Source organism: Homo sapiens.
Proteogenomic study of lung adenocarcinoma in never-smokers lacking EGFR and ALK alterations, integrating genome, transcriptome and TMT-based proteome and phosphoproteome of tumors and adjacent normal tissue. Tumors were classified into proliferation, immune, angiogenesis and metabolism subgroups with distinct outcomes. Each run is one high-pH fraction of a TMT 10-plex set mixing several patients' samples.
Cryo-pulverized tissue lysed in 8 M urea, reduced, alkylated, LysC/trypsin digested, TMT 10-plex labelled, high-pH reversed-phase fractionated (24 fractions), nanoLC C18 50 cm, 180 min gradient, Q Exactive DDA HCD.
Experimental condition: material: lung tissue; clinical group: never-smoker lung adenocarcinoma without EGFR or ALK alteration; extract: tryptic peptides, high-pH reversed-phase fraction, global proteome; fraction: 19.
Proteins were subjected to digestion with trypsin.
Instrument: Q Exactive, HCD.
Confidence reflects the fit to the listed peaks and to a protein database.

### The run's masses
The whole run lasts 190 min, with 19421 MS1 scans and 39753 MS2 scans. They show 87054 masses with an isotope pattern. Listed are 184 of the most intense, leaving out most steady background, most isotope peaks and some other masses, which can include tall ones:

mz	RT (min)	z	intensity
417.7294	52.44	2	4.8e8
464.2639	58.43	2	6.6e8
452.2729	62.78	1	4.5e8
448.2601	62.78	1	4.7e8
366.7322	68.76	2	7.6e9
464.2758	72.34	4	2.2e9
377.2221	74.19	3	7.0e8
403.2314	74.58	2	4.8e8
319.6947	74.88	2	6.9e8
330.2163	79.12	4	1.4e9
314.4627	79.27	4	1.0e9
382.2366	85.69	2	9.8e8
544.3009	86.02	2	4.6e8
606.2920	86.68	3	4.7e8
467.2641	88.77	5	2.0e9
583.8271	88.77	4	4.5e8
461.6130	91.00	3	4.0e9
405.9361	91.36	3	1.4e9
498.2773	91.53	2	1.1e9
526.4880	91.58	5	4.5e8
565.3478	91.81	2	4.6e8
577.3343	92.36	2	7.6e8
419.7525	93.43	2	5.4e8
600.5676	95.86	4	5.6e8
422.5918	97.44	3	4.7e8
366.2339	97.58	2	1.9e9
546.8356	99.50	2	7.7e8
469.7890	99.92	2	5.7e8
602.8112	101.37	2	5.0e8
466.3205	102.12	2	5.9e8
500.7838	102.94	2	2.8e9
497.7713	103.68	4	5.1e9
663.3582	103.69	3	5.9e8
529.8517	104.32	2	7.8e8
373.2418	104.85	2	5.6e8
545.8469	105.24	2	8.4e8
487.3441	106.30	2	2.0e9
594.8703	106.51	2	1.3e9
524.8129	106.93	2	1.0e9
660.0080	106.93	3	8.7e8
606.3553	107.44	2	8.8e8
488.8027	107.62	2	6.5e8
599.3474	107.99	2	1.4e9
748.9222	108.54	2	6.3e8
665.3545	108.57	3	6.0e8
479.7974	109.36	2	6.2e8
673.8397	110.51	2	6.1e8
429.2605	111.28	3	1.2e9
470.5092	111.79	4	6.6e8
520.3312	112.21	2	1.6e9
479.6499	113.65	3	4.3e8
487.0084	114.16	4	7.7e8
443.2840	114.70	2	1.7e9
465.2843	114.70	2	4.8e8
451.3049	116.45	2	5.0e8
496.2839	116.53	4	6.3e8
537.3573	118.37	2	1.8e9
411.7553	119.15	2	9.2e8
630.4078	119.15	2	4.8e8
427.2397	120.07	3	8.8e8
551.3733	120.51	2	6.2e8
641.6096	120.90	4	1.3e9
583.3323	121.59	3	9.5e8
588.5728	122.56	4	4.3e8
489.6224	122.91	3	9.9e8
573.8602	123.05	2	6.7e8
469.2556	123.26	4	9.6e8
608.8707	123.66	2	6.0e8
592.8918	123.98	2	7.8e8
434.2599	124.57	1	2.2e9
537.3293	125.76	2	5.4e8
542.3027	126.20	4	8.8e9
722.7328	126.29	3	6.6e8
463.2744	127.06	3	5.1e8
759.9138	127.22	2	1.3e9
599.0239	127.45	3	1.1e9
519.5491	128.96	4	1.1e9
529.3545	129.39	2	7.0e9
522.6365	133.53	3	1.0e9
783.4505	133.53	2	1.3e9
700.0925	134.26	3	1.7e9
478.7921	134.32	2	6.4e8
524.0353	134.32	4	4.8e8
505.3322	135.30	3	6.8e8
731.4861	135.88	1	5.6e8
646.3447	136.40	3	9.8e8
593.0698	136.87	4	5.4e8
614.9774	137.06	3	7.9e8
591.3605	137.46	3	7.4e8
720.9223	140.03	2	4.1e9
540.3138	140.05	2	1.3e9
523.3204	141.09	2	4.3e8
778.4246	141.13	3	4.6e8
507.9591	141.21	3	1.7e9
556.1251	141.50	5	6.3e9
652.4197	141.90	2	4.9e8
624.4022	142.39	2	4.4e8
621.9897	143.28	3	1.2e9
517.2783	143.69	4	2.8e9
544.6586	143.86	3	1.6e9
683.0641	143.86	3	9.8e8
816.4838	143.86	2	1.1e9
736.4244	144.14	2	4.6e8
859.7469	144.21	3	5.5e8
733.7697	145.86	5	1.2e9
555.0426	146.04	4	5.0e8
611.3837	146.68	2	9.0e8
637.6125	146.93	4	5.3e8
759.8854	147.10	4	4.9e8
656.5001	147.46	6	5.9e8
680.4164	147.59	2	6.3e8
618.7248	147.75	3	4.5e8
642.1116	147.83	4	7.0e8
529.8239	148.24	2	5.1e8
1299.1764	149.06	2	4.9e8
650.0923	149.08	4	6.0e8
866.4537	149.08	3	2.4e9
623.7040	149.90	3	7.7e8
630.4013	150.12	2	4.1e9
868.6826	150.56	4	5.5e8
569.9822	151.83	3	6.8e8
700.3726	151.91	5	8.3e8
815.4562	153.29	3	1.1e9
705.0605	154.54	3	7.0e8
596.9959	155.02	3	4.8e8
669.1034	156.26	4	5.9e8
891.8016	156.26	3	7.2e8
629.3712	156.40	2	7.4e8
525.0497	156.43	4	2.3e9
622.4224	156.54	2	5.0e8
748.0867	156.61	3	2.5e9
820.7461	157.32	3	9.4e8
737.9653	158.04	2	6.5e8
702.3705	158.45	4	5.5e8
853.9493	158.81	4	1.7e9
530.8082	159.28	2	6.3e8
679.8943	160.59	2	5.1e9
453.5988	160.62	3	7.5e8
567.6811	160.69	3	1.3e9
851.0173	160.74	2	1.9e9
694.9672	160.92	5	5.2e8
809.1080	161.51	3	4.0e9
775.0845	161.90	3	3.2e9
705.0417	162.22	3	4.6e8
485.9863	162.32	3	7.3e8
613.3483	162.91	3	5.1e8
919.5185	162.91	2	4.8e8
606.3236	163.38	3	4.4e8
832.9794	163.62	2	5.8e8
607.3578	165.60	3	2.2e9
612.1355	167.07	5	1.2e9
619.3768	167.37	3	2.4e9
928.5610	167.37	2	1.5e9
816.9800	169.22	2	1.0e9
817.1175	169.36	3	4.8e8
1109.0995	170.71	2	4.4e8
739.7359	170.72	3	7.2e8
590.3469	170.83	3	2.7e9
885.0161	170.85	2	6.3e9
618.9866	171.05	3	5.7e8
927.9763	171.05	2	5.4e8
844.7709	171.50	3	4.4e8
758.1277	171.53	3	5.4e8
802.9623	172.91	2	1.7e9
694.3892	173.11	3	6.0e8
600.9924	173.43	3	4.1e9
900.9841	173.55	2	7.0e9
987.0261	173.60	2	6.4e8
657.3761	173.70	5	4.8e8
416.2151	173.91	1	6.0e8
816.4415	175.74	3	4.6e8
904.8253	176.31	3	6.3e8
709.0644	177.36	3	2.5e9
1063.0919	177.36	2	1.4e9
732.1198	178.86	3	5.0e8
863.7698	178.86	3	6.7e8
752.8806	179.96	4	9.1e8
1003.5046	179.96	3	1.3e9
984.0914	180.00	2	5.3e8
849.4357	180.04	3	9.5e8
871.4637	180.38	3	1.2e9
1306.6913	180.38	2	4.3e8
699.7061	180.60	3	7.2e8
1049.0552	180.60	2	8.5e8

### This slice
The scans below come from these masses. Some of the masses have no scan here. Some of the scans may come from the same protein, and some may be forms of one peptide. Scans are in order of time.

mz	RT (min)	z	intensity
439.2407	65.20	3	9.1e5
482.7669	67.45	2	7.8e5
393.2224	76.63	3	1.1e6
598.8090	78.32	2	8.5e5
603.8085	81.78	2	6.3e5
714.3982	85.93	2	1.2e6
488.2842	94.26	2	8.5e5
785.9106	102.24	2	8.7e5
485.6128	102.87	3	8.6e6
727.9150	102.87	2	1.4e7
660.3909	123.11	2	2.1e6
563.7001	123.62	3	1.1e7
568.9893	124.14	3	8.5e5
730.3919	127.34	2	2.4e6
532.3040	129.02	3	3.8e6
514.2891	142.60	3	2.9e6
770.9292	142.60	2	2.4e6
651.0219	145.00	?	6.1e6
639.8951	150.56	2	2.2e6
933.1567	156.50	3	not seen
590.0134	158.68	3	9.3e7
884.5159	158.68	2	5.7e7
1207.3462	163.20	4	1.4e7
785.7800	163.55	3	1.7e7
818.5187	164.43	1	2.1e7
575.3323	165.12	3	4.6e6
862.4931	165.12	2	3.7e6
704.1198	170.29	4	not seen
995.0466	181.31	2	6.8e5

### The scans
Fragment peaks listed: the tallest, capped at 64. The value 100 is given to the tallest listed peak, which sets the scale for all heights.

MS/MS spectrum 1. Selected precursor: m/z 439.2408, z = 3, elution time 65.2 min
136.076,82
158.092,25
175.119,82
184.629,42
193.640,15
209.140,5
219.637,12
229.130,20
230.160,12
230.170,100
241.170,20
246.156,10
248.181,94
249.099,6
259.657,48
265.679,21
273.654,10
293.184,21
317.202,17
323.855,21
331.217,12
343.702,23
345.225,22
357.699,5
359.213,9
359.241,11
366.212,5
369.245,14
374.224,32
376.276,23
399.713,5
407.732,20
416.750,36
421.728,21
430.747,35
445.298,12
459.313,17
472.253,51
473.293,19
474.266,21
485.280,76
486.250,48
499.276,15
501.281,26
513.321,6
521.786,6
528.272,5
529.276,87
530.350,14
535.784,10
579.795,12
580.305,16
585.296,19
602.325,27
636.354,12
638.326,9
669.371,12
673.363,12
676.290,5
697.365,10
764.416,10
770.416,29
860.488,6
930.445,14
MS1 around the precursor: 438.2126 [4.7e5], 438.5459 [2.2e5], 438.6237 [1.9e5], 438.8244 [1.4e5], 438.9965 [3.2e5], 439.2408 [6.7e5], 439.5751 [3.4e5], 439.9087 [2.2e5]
Peak identities:
ion	m/z
y1-17	158.09
y1	175.12
b1^2	193.64
y2-17	229.13
intact tag	230.17
y2	246.16
b2^2	273.65
y3	345.23
b4^2	357.70
b5^2	421.73
y4	474.27
b6^2	486.25
b2-17	529.28
b7^2	535.78
y5-17	585.30
y5	602.33
y6	673.36
b4-17	697.37
y7	770.42
y8	930.45
Peptide call: [+229.1629]-RC[+57.0215]PAQEVAR 0.99

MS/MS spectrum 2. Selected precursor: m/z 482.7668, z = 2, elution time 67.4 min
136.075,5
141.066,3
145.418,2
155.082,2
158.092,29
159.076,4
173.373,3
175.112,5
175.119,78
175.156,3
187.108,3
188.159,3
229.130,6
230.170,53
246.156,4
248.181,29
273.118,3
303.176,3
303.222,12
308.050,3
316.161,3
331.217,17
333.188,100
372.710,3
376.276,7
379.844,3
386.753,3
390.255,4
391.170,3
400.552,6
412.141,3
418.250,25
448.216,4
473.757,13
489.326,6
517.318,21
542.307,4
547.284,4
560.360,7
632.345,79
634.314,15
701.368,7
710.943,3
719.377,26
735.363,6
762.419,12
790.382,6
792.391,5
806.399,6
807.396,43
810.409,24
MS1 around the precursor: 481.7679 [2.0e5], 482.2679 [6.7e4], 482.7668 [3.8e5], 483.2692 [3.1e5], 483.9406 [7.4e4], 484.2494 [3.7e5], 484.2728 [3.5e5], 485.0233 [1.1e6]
Peak identities:
ion	m/z
int SA-18	141.07
y1-17	158.09
int SA	159.08
y1	175.12
int SV	187.11
y2-17	229.13
intact tag	230.17
y2	246.16
a1	303.22
y3-17	316.16
b1	331.22
y3	333.19
a2	390.26
b2	418.25
y4	448.22
p-18^2	473.76
a3	489.33
b3	517.32
y5	547.28
b4	632.35
y6	634.31
b5-18	701.37
b5	719.38
Peptide call: [+229.1629]-TSVDSAR 0.99

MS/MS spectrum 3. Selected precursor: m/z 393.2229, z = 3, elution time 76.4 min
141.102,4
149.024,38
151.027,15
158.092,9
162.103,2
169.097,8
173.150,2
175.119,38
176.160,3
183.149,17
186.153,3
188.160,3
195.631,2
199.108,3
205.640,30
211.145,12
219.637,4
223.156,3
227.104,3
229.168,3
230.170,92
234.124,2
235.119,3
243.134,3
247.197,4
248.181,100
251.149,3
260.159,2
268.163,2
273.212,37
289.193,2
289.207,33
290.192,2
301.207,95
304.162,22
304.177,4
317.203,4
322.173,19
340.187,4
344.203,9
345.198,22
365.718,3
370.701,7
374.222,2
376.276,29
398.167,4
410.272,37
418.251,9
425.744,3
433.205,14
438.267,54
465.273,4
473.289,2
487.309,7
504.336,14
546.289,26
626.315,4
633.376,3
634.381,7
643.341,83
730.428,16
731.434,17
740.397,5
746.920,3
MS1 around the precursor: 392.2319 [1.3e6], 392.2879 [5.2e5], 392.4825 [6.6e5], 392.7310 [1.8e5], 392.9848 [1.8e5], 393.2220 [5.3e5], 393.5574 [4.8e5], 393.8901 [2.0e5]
Peak identities:
ion	m/z
y1-17	158.09
y1	175.12
int PL-28	183.15
int PL	211.15
b2^2	219.64
intact tag	230.17
int HP	235.12
int LE	243.13
b3^2	268.16
a1	273.21
b1	301.21
y2	304.16
y5^2	322.17
int PLE	340.19
y6^2	370.70
a2	410.27
y3	433.21
b2	438.27
y4	546.29
y5-17	626.32
y5	643.34
y6	740.40
Peptide call: [+229.1629]-AHPPLEER 0.99

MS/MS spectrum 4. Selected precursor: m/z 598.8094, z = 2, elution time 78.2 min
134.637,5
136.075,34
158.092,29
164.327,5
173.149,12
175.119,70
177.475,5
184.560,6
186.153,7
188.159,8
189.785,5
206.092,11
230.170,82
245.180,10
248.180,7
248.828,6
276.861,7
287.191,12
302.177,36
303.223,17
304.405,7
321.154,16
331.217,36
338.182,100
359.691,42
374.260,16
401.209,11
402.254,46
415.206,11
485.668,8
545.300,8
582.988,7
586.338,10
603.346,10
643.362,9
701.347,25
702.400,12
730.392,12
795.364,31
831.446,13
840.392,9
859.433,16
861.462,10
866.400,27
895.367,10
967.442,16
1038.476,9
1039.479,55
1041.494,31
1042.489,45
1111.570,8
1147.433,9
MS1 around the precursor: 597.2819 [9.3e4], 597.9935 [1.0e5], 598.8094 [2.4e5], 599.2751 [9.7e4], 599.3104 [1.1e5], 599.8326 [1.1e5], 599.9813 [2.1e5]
Peak identities:
ion	m/z
Y immonium	136.08
y1-17	158.09
y1	175.12
intact tag	230.17
a1	303.22
y2-17	321.15
b1	331.22
y2	338.18
a2	374.26
b2	402.25
b4	586.34
b5	643.36
a6	702.40
b6	730.39
y7	795.36
b7	859.43
y8	866.40
Peptide call: [+229.1629]-TAPSGSEYR 0.99

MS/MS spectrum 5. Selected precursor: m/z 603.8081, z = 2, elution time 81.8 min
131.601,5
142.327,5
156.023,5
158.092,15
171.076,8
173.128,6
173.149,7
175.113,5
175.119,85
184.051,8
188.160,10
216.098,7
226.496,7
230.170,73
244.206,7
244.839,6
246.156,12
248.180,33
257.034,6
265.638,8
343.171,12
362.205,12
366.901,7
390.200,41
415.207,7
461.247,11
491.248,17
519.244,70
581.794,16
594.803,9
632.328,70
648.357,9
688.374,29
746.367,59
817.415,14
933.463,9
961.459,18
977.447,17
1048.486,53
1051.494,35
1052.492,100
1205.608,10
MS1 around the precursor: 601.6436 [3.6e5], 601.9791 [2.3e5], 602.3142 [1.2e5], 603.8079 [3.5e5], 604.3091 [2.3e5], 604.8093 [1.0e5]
Peak identities:
ion	m/z
y1-17	158.09
y1	175.12
int NT	216.10
intact tag	230.17
y2	246.16
y3-17	343.17
a1	362.21
b1	390.20
y4	461.25
a2	491.25
b2	519.24
p-18^2	594.80
b3	632.33
y6	688.37
b4	746.37
y7	817.42
a6	933.46
b6	961.46
Peptide call: [+229.1629]-C[+57.0215]EINTNAR 0.99

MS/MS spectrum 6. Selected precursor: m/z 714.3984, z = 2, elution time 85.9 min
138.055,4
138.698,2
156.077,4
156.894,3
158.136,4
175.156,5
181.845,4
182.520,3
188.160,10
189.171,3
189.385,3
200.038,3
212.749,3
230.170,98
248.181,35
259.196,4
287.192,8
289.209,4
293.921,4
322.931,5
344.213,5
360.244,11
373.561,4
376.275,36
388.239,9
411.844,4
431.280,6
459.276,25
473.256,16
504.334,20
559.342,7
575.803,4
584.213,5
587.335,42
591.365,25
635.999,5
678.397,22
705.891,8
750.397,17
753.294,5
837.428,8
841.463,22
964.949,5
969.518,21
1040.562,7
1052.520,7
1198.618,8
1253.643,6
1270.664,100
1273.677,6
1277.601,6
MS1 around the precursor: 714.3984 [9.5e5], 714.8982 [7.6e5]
Peak identities:
ion	m/z
intact tag	230.17
a1	259.20
b1	287.19
a2	360.24
y1	376.28
b2	388.24
a3	431.28
b3	459.28
y2	504.33
a4	559.34
b4	587.34
y3	591.37
y4	678.40
p-17^2	705.89
b5	750.40
b6	837.43
y5	841.46
y6	969.52
y7	1040.56
b8	1052.52
Peptide call: [+229.1629]-GTAQYSSQK[+229.1629] 0.99

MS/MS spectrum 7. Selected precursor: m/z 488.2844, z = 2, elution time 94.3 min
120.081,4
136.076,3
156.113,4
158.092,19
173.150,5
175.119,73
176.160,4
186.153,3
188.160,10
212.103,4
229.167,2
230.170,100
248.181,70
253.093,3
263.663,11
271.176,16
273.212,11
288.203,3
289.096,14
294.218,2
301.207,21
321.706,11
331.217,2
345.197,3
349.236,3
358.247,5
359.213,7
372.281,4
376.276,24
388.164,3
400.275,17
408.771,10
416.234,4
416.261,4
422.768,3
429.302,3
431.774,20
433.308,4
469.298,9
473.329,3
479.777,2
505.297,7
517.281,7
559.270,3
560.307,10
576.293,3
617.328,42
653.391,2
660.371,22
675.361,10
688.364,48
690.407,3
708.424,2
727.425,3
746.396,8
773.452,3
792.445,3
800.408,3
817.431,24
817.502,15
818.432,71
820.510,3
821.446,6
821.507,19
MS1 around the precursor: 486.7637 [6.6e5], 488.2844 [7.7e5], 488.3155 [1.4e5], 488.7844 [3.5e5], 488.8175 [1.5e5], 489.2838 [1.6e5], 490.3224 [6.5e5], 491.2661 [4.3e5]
Peak identities:
ion	m/z
y1-17	158.09
y1	175.12
intact tag	230.17
y2-17	271.18
a1	273.21
y2	288.20
int C[+57.0215]GA	289.10
b1	301.21
a2	372.28
int VC[+57.0215]GA	388.16
b2	400.28
y4	416.26
y5-17	559.27
b3	560.31
y5	576.29
b4	617.33
a5	660.37
y6	675.36
b5	688.36
Peptide call: [+229.1629]-AVC[+57.0215]GALR 0.99

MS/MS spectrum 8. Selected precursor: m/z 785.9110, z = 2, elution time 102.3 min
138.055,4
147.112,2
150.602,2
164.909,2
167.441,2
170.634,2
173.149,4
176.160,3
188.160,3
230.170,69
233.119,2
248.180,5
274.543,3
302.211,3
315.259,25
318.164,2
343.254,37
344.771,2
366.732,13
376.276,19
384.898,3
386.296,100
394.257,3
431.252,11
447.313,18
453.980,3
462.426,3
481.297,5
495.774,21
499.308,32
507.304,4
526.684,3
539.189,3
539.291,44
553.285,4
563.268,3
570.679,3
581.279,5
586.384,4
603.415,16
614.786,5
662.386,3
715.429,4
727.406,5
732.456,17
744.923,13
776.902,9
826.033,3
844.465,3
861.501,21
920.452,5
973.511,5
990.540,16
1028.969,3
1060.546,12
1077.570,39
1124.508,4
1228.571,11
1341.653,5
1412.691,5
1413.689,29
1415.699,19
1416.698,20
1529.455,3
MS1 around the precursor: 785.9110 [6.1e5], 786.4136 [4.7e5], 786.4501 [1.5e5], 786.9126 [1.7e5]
Peak identities:
ion	m/z
intact tag	230.17
a1	315.26
b1	343.25
y4^2	366.73
y1	376.28
y5^2	431.25
y2	447.31
y6^2	495.77
y7^2	539.29
a3	553.29
b3-18	563.27
b3	581.28
y3-17	586.38
y3	603.42
y8^2	614.79
y4-17	715.43
y4	732.46
p-18^2	776.90
y5-17	844.47
y5	861.50
y6-17	973.51
y6	990.54
y7-17	1060.55
y7	1077.57
b7	1124.51
y8	1228.57
Peptide call: [+229.1629]-IC[+47.9847]SEEERAK[+229.1629] 0.90

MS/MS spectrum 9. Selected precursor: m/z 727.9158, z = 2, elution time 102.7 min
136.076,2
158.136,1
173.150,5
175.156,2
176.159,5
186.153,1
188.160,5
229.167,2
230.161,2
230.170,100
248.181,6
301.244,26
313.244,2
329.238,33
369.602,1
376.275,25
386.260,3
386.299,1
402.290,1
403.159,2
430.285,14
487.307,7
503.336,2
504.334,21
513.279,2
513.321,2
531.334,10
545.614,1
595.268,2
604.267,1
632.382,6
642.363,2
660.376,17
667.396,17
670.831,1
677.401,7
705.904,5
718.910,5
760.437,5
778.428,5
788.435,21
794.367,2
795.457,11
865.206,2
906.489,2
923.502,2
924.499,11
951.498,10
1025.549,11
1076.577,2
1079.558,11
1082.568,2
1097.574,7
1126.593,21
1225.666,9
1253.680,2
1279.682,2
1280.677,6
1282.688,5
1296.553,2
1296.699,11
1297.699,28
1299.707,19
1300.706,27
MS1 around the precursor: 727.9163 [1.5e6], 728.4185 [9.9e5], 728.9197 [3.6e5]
Peak identities:
ion	m/z
Y immonium	136.08
intact tag	230.17
a1	301.24
b1	329.24
y1	376.28
a2	402.29
b2	430.29
y2-17	487.31
a3	503.34
y2	504.33
y6^2	513.28
b3-18	513.32
b3	531.33
a4	632.38
b4-18	642.36
b4	660.38
y3	667.40
p-18^2	718.91
a5	760.44
y4-17	778.43
b5	788.44
y4	795.46
y5-18	906.49
a6	923.50
y5	924.50
b6	951.50
y6	1025.55
b7	1079.56
y7	1126.59
Peptide call: [+229.1629]-VTTEQYQK[+229.1629] 0.99

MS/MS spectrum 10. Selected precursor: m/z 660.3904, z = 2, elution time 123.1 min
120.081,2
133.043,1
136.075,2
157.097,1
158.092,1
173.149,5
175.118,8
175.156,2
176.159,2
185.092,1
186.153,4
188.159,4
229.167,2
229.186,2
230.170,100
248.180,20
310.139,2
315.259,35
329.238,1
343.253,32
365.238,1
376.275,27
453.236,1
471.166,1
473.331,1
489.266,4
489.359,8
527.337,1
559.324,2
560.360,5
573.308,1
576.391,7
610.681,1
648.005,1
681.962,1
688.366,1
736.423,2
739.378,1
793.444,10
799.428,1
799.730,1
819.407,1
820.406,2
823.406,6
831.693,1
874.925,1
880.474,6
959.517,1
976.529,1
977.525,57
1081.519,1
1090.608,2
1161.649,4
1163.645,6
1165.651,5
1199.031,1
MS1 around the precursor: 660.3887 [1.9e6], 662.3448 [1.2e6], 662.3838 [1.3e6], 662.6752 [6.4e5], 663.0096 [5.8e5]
Peak identities:
ion	m/z
C(cam) immonium	133.04
int PS-28	157.10
int PS	185.09
intact tag	230.17
a1	315.26
b1	343.25
y1	376.28
y7^2	489.27
y2	489.36
b3	527.34
y3	576.39
y4	736.42
y5	793.44
y6	880.47
y7-18	959.52
y7	977.53
Peptide call: [+229.1629]-IPSGC[+57.0215]SLK[+229.1629] 0.99

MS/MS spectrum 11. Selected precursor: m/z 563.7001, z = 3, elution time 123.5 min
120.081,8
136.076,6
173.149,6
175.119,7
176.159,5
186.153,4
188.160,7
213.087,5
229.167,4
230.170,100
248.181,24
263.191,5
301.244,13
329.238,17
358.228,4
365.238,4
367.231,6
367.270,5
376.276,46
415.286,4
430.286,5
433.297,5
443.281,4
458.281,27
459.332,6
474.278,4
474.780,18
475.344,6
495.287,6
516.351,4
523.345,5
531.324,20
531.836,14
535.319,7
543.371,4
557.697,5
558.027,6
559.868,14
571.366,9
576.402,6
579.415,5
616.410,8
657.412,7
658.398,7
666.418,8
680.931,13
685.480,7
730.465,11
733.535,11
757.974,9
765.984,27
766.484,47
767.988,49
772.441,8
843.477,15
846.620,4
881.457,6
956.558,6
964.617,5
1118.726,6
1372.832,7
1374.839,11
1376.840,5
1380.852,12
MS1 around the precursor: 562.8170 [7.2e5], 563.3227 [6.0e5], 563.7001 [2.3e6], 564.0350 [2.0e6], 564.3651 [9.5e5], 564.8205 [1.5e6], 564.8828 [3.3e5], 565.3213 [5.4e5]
Peak identities:
ion	m/z
intact tag	230.17
a1	301.24
b1	329.24
y2^2	367.27
y1	376.28
a2	430.29
b2	458.28
y4^2	459.33
y5^2	516.35
a3	543.37
p-18^3	557.70
p-17^3	558.03
y6^2	559.87
b3	571.37
y7^2	616.41
b8^2	657.41
b4	658.40
y8^2	680.93
y2	733.54
b5	772.44
b6	843.48
y3	846.62
b7	956.56
y6	1118.73
Peptide call: [+229.1629]-VEISNAIK[+229.1629]K[+229.1629] 0.99

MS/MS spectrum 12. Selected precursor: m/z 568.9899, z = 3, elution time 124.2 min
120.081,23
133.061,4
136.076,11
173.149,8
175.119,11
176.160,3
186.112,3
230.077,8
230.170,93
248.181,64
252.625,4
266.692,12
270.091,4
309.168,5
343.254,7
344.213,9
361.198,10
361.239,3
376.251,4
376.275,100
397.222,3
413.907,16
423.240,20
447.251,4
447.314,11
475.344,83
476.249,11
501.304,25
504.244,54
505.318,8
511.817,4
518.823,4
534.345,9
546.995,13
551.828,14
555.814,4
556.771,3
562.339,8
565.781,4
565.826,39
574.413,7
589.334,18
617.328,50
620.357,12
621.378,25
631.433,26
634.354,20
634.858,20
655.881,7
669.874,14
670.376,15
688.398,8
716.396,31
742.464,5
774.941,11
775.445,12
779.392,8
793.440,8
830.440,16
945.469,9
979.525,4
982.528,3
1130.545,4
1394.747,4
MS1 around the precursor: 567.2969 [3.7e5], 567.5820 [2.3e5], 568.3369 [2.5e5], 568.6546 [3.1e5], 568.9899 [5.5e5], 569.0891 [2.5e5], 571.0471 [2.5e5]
Peak identities:
ion	m/z
intact tag	230.17
b1	344.21
y1	376.28
y2	475.34
a2	476.25
b2	504.24
y3	574.41
a3	589.33
b3	617.33
y4	631.43
a4	688.40
b4	716.40
y5-17	742.46
b5	830.44
b6	945.47
b8	1130.55
Peptide call: [+229.1629]-NC[+57.0215]LVNDQGVVK[+229.1629] selected as M+1 0.99

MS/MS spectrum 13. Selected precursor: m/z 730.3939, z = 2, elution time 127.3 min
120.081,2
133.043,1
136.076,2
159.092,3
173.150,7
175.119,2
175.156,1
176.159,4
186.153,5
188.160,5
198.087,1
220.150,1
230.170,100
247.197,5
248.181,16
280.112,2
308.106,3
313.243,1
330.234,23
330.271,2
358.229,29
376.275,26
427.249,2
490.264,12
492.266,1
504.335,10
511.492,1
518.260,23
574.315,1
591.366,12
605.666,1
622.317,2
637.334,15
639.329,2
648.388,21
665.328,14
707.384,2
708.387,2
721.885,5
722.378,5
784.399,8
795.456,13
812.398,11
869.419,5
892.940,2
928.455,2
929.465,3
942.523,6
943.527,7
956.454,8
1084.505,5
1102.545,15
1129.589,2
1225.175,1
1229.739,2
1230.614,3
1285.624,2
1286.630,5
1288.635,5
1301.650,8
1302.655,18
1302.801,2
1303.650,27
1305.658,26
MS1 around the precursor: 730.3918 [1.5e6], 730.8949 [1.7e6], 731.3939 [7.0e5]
Peak identities:
ion	m/z
F immonium	120.08
C(cam) immonium	133.04
intact tag	230.17
int C[+57.0215]F-28	280.11
int C[+57.0215]F	308.11
a1	330.23
b1	358.23
y1	376.28
a2	490.26
y2	504.34
b2	518.26
y3	591.37
a3	637.33
y4	648.39
b3	665.33
p-17^2	721.89
a4	784.40
y5	795.46
b4	812.40
b5	869.42
a6	928.46
y6	942.52
y6 isotope	943.53
b6	956.45
b7	1084.51
Peptide call: [+229.1629]-QC[+57.0215]FFGSQK[+229.1629] 0.99

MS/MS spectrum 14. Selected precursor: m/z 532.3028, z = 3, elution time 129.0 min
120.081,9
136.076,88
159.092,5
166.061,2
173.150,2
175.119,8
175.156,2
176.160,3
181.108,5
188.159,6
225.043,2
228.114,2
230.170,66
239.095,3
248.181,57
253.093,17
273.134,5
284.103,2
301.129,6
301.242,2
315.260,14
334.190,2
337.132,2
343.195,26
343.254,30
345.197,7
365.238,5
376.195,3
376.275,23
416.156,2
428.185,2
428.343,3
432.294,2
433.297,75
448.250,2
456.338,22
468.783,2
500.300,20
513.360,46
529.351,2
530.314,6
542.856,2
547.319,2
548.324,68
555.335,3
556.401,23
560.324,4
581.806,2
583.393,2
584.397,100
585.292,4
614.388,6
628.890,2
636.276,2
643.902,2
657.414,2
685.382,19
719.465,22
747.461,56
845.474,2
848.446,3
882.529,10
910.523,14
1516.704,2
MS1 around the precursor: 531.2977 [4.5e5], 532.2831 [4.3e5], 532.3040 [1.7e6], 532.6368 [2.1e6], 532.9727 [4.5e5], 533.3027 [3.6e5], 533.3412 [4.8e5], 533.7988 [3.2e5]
Peak identities:
ion	m/z
Y immonium	136.08
intact tag	230.17
int HD	253.09
int YH-28	273.13
int YH	301.13
a1	315.26
y4-18^2	334.19
y4^2	343.20
b1	343.25
y1	376.28
int YHD	416.16
a2	428.34
y2	433.30
b2	456.34
b3	513.36
y3-18	530.31
y3	548.32
a4	556.40
b8^2	581.81
b4	584.40
y4	685.38
a5	719.47
b5	747.46
y5	848.45
a6	882.53
b6	910.52
Peptide call: [+229.1629]-LLGAYYHDGK[+229.1629] 0.99

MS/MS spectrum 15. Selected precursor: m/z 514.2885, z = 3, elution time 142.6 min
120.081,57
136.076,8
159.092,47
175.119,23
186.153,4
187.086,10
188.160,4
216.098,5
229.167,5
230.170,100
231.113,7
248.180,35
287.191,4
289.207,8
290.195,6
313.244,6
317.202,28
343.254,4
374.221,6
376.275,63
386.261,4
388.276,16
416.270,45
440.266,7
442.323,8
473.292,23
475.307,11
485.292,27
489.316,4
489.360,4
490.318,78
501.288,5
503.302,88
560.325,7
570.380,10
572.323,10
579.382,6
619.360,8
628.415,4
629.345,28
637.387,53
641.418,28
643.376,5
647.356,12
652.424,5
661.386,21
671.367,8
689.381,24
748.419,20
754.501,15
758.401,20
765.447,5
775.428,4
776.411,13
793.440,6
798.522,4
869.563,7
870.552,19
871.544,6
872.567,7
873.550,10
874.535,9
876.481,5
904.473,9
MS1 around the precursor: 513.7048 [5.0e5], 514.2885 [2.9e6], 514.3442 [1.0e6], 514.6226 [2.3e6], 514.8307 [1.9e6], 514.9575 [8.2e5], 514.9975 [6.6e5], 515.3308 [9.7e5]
Peak identities:
ion	m/z
F immonium	120.08
W immonium	159.09
int SQ	216.10
intact tag	230.17
a1	289.21
b1	317.20
y1	376.28
a2	388.28
b2	416.27
y2-17	473.29
a3	475.31
b3-18	485.29
y2	490.32
b3	503.30
y3	637.39
a4	661.39
b4-18	671.37
b4	689.38
y4-17	748.42
b5-18	758.40
y4	765.45
b5	776.41
a6	876.48
b6	904.47
Peptide call: [+229.1629]-SVSWSQFNK[+229.1629] 0.99
Probable second peptide in the scan: [+229.1629]-GIGLAIVR (2+), giving y1 175.12, b4 570.38, y6 628.42, b5 641.42, b6 754.50

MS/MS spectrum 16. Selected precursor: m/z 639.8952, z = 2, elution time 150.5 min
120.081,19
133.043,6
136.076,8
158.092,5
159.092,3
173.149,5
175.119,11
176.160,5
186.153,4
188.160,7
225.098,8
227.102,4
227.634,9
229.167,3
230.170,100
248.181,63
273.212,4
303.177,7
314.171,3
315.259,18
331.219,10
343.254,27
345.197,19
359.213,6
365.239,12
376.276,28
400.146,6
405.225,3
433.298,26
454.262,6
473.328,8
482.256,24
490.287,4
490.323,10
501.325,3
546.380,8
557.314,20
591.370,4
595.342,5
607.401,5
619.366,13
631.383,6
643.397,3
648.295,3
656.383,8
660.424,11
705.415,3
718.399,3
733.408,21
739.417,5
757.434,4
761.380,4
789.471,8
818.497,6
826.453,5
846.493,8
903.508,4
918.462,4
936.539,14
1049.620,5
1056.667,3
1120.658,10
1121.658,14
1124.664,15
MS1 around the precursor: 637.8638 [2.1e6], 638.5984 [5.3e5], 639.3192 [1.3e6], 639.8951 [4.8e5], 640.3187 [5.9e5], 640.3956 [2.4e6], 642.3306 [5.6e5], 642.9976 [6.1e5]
Peak identities:
ion	m/z
F immonium	120.08
intact tag	230.17
a1	315.26
b1	343.25
y1	376.28
y2	433.30
b2	490.32
y3	546.38
a3	591.37
b3	619.37
p-17^2	631.38
y4-17	643.40
y4	660.42
a4	705.42
b4	733.41
y5	789.47
a5	818.50
b5	846.49
b6	903.51
y6	936.54
Peptide call: [+229.1629]-LFENIGK[+229.1629] 0.99

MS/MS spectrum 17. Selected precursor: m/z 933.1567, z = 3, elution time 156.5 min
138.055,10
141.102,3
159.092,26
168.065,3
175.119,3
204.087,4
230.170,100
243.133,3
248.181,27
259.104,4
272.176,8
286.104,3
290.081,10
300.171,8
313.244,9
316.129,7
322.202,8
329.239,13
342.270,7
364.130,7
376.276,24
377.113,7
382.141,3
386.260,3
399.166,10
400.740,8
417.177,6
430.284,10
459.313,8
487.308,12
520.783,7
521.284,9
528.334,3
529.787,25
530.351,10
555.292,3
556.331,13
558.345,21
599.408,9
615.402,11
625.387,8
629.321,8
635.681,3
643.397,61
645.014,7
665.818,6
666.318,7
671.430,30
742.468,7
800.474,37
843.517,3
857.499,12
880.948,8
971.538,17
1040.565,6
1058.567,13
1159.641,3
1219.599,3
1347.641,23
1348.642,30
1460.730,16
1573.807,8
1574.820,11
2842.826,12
Peak identities:
ion	m/z
W immonium	159.09
intact tag	230.17
int GNS	259.10
b1	329.24
y1	376.28
int SC[+57.0215]E	377.11
int WET-18	399.17
int WET	417.18
b2	430.28
y2-64	459.31
a3	530.35
b3	558.35
y4-64	643.40
b4	671.43
y5-64	742.47
b5	800.47
y6-64	843.52
b6	857.50
b7	971.54
b8-18	1040.57
b8	1058.57
b10	1347.64
b10 isotope	1348.64
b11	1460.73
b12	1573.81
b12 isotope	1574.82
Peptide call: [+229.1629]-VTQLEGNSC[+57.0215]EILWETVPSM[+15.9949]K[+229.1629] selected as M+2 0.85 or [+229.1629]-VTQLEGNSC[+57.0215]EILWETVP[+15.9949]SMK[+229.1629] selected as M+2 0.05

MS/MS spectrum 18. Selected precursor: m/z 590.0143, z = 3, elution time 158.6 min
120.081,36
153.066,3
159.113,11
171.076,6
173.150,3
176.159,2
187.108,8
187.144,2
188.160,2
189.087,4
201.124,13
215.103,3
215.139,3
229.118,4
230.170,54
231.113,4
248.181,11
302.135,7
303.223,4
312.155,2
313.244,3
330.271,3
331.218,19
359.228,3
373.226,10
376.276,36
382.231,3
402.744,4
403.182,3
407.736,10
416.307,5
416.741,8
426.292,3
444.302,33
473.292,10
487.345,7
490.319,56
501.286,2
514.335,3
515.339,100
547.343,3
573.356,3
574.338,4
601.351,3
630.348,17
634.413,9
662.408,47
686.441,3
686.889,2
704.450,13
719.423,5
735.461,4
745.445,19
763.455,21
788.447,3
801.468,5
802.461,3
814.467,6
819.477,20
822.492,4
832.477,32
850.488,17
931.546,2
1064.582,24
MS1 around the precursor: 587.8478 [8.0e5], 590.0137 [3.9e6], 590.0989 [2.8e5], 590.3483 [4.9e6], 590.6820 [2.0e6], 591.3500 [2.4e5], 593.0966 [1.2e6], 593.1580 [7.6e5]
Peak identities:
ion	m/z
F immonium	120.08
int SV-28	159.11
int TS-18	171.08
int SV	187.11
int LT-28	187.14
int TS	189.09
int DL-28	201.12
int VD	215.10
int LT	215.14
int DL	229.12
intact tag	230.17
int SVD	302.14
a1	303.22
b1	331.22
y1	376.28
int TSVD	403.18
a2	416.31
b2-18	426.29
b2	444.30
y2-17	473.29
a3	487.35
y2	490.32
b3	515.34
y3-18	573.36
y3-17	574.34
a4	634.41
b4	662.41
y4-18	686.44
y4	704.45
a5	735.46
b5-18	745.45
b5	763.46
y5-18	801.47
y5	819.48
a6	822.49
b6-18	832.48
b6	850.49
b7-18	931.55
b8	1064.58
Peptide call: [+229.1629]-TLAFTSVDLTNK[+229.1629] 0.99

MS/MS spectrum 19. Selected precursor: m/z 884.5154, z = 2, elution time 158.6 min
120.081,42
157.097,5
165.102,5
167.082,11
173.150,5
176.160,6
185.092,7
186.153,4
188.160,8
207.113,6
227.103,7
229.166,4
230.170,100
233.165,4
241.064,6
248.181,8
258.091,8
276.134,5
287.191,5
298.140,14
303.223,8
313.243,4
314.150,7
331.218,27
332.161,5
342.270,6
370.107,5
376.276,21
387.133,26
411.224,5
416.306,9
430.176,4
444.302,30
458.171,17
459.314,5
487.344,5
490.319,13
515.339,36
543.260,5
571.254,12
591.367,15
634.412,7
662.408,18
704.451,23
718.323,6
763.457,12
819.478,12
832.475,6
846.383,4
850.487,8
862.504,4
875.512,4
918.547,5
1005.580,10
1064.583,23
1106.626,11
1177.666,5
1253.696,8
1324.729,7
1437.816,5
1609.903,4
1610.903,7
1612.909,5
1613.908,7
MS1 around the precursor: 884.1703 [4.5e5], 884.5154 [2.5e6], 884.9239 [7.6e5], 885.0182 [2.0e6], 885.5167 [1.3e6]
The same neutral mass as scan 18, at another charge and at about the same time. Recurring here: scan 18's b4, b5, b6, b8, y1, y2, y4 and y5.
Peak identities:
ion	m/z
F immonium	120.08
intact tag	230.17
a1	303.22
b1	331.22
y1	376.28
a2	416.31
b2	444.30
a3	487.34
y2	490.32
b3	515.34
y3	591.37
a4	634.41
b4	662.41
y4	704.45
b5	763.46
y5	819.48
b6-18	832.48
b6	850.49
p-18^2	875.51
y6	918.55
y7	1005.58
b8	1064.58
y8	1106.63
b9	1177.67
y9	1253.70
y10	1324.73
y11	1437.82
Peptide call: [+229.1629]-TLAFTSVDLTNK[+229.1629] 0.99

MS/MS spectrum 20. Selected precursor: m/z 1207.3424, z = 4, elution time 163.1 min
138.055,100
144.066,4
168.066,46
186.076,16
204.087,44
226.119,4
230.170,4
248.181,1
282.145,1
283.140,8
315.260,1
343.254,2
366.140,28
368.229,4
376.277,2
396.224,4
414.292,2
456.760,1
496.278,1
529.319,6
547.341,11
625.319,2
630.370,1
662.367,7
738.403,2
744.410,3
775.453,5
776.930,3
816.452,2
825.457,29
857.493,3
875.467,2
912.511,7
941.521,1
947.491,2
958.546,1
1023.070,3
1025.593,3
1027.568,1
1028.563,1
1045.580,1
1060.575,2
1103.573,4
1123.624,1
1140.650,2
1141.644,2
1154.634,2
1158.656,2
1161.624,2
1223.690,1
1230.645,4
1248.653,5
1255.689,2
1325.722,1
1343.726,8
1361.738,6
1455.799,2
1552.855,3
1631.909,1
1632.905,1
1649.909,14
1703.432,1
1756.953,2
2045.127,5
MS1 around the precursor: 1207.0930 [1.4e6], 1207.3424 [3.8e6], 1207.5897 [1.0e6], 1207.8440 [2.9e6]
Peak identities: none made
Peptide call: no peptide assigned

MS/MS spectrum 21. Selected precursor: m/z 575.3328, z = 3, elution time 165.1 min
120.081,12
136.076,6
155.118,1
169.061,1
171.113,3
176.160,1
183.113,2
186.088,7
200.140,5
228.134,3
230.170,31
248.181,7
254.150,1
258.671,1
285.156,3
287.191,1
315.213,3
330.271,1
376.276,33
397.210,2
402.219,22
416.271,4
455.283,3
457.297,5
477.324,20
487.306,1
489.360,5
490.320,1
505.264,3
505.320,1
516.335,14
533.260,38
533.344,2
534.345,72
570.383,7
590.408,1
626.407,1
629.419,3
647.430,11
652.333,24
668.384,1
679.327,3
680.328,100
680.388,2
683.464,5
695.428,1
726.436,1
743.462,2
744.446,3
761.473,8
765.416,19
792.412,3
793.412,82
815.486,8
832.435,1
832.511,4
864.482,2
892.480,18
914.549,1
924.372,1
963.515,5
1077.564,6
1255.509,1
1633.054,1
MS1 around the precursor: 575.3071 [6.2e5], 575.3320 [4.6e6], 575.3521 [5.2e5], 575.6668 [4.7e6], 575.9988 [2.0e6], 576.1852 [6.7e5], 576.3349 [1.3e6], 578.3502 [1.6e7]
Peak identities:
ion	m/z
F immonium	120.08
int VA	171.11
int AN	186.09
int NL-28	200.14
int NL	228.13
intact tag	230.17
y3-18^2	258.67
int VAN	285.16
b1	287.19
y4-18^2	315.21
y1	376.28
b2	402.22
y2	477.32
a3	505.26
y3-18	516.34
b3	533.26
y3	534.35
y4-18	629.42
y4	647.43
a4	652.33
b4	680.33
y5-18	743.46
y5-17	744.45
y5	761.47
a5	765.42
b5	793.41
y6-17	815.49
y6	832.51
a6	864.48
b6	892.48
y7-17	914.55
b7	963.52
b8	1077.56
Peptide call: [+229.1629]-GDMFLVANLGTK[+229.1629] 0.99

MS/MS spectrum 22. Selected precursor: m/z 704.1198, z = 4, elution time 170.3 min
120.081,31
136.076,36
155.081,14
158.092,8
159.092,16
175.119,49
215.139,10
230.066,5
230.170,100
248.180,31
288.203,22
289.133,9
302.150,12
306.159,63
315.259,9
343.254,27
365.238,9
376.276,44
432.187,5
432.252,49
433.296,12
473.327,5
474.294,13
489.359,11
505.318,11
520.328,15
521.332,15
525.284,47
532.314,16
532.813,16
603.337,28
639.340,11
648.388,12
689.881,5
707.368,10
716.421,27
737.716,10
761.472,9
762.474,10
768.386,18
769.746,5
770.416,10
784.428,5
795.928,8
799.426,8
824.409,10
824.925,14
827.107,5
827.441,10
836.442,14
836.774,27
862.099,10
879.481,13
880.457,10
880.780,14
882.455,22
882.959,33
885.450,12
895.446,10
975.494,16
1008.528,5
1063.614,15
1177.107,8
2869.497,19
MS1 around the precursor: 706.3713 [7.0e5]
Peak identities:
ion	m/z
Y immonium	136.08
y1-17	158.09
y1	175.12
intact tag	230.17
y2-17	289.13
y2	306.16
a1	315.26
b1	343.25
y5^2	432.25
b2	474.29
y7^2	525.28
b3	603.34
y9^2	639.34
b4	716.42
y11^2	768.39
b15^3	769.75
y12^2	824.93
b17^3	836.44
b17^3 isotope	836.77
b5	879.48
b12^2	882.46
b12^2 isotope	882.96
b14^2	975.49
b6	1008.53
Peptide call: [+229.1629]-LMELYERLEELDADK[+229.1629]AEMR selected as M+1 0.99

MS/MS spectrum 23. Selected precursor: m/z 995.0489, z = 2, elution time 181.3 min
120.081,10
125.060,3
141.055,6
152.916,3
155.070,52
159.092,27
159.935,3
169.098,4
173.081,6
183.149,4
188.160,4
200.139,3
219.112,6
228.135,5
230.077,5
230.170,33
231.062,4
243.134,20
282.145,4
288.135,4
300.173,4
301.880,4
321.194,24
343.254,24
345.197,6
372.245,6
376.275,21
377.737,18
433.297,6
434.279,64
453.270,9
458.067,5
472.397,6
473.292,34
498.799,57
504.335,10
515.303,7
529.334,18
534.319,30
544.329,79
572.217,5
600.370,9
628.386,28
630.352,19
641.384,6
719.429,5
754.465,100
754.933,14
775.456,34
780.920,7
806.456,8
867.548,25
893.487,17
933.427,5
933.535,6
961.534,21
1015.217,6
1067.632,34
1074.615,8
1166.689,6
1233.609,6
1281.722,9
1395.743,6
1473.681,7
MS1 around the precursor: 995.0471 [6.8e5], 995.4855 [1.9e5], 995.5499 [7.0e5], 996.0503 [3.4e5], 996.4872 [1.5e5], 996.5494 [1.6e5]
Peak identities: none made
Peptide call: no reliable match

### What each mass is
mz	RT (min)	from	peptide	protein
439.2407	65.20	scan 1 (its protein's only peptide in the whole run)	[+229.1629]-RC[+57.0215]PAQEVAR	IL6R (rests on one peptide)
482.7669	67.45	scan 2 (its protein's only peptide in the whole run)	[+229.1629]-TSVDSAR	LONP2 (rests on one peptide)
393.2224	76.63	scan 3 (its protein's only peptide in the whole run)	[+229.1629]-AHPPLEER	NTAN1 (rests on one peptide)
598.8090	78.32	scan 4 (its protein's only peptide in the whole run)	[+229.1629]-TAPSGSEYR	PLRG1 (rests on one peptide)
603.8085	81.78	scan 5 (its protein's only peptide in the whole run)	[+229.1629]-C[+57.0215]EINTNAR	PAK1IP1 (rests on one peptide)
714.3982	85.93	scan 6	[+229.1629]-GTAQYSSQK[+229.1629]	PKP2
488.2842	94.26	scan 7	[+229.1629]-AVC[+57.0215]GALR	PKP2
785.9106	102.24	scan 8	[+229.1629]-IC[+47.9847]SEEERAK[+229.1629]	CHCHD3
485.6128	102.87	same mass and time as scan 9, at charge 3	[+229.1629]-VTTEQYQK[+229.1629]	CHCHD3
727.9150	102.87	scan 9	[+229.1629]-VTTEQYQK[+229.1629]	CHCHD3
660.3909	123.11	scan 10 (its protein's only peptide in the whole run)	[+229.1629]-IPSGC[+57.0215]SLK[+229.1629]	SMAD9 (or a close relative) (rests on one peptide)
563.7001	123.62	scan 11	[+229.1629]-VEISNAIK[+229.1629]K[+229.1629]	SP100
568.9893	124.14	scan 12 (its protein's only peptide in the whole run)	[+229.1629]-NC[+57.0215]LVNDQGVVK[+229.1629] selected as M+1	BTK (rests on one peptide)
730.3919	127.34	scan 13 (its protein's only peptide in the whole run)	[+229.1629]-QC[+57.0215]FFGSQK[+229.1629]	FNDC3B (rests on one peptide)
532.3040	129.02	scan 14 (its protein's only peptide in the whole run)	[+229.1629]-LLGAYYHDGK[+229.1629]	STK10 (rests on one peptide)
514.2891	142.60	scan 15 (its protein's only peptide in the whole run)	[+229.1629]-SVSWSQFNK[+229.1629]	STAT6 (rests on one peptide)
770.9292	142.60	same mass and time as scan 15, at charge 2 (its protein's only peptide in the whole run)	[+229.1629]-SVSWSQFNK[+229.1629]	STAT6 (rests on one peptide)
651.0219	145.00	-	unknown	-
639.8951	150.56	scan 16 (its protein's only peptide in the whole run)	[+229.1629]-LFENIGK[+229.1629]	STK11 (rests on one peptide)
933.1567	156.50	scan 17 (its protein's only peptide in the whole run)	[+229.1629]-VTQLEGNSC[+57.0215]EILWETVPSM[+15.9949]K[+229.1629] selected as M+2 (site uncertain)	FNDC3B (rests on one peptide)
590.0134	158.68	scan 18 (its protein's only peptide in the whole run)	[+229.1629]-TLAFTSVDLTNK[+229.1629]	ACOT13 (rests on one peptide)
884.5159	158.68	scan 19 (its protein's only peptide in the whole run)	[+229.1629]-TLAFTSVDLTNK[+229.1629]	ACOT13 (rests on one peptide)
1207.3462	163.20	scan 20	unknown	-
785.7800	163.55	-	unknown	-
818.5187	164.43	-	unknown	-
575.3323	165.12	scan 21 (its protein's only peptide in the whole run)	[+229.1629]-GDMFLVANLGTK[+229.1629]	BTD (rests on one peptide)
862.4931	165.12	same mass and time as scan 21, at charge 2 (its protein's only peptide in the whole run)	[+229.1629]-GDMFLVANLGTK[+229.1629]	BTD (rests on one peptide)
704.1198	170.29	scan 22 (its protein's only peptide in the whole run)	[+229.1629]-LMELYERLEELDADK[+229.1629]AEMR selected as M+1	ABCF2 (rests on one peptide)
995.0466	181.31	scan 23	unknown	-

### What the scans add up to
- Scans 6 and 7: 2 peptides of Plakophilin-2 (PKP2, Q99959). These scans cover residues 126-134 and 414-420 of its 881 residues.
- Scans 8 and 9: 2 peptides of MICOS complex subunit MIC19 (CHCHD3, Q9NX63). These scans cover residues 111-119 and 158-165 of its 227 residues.
- Scans 13 and 17: 2 peptides of Fibronectin type III domain-containing protein 3B (FNDC3B, Q53EP0). These scans cover residues 427-434 and 1062-1081 of its 1204 residues.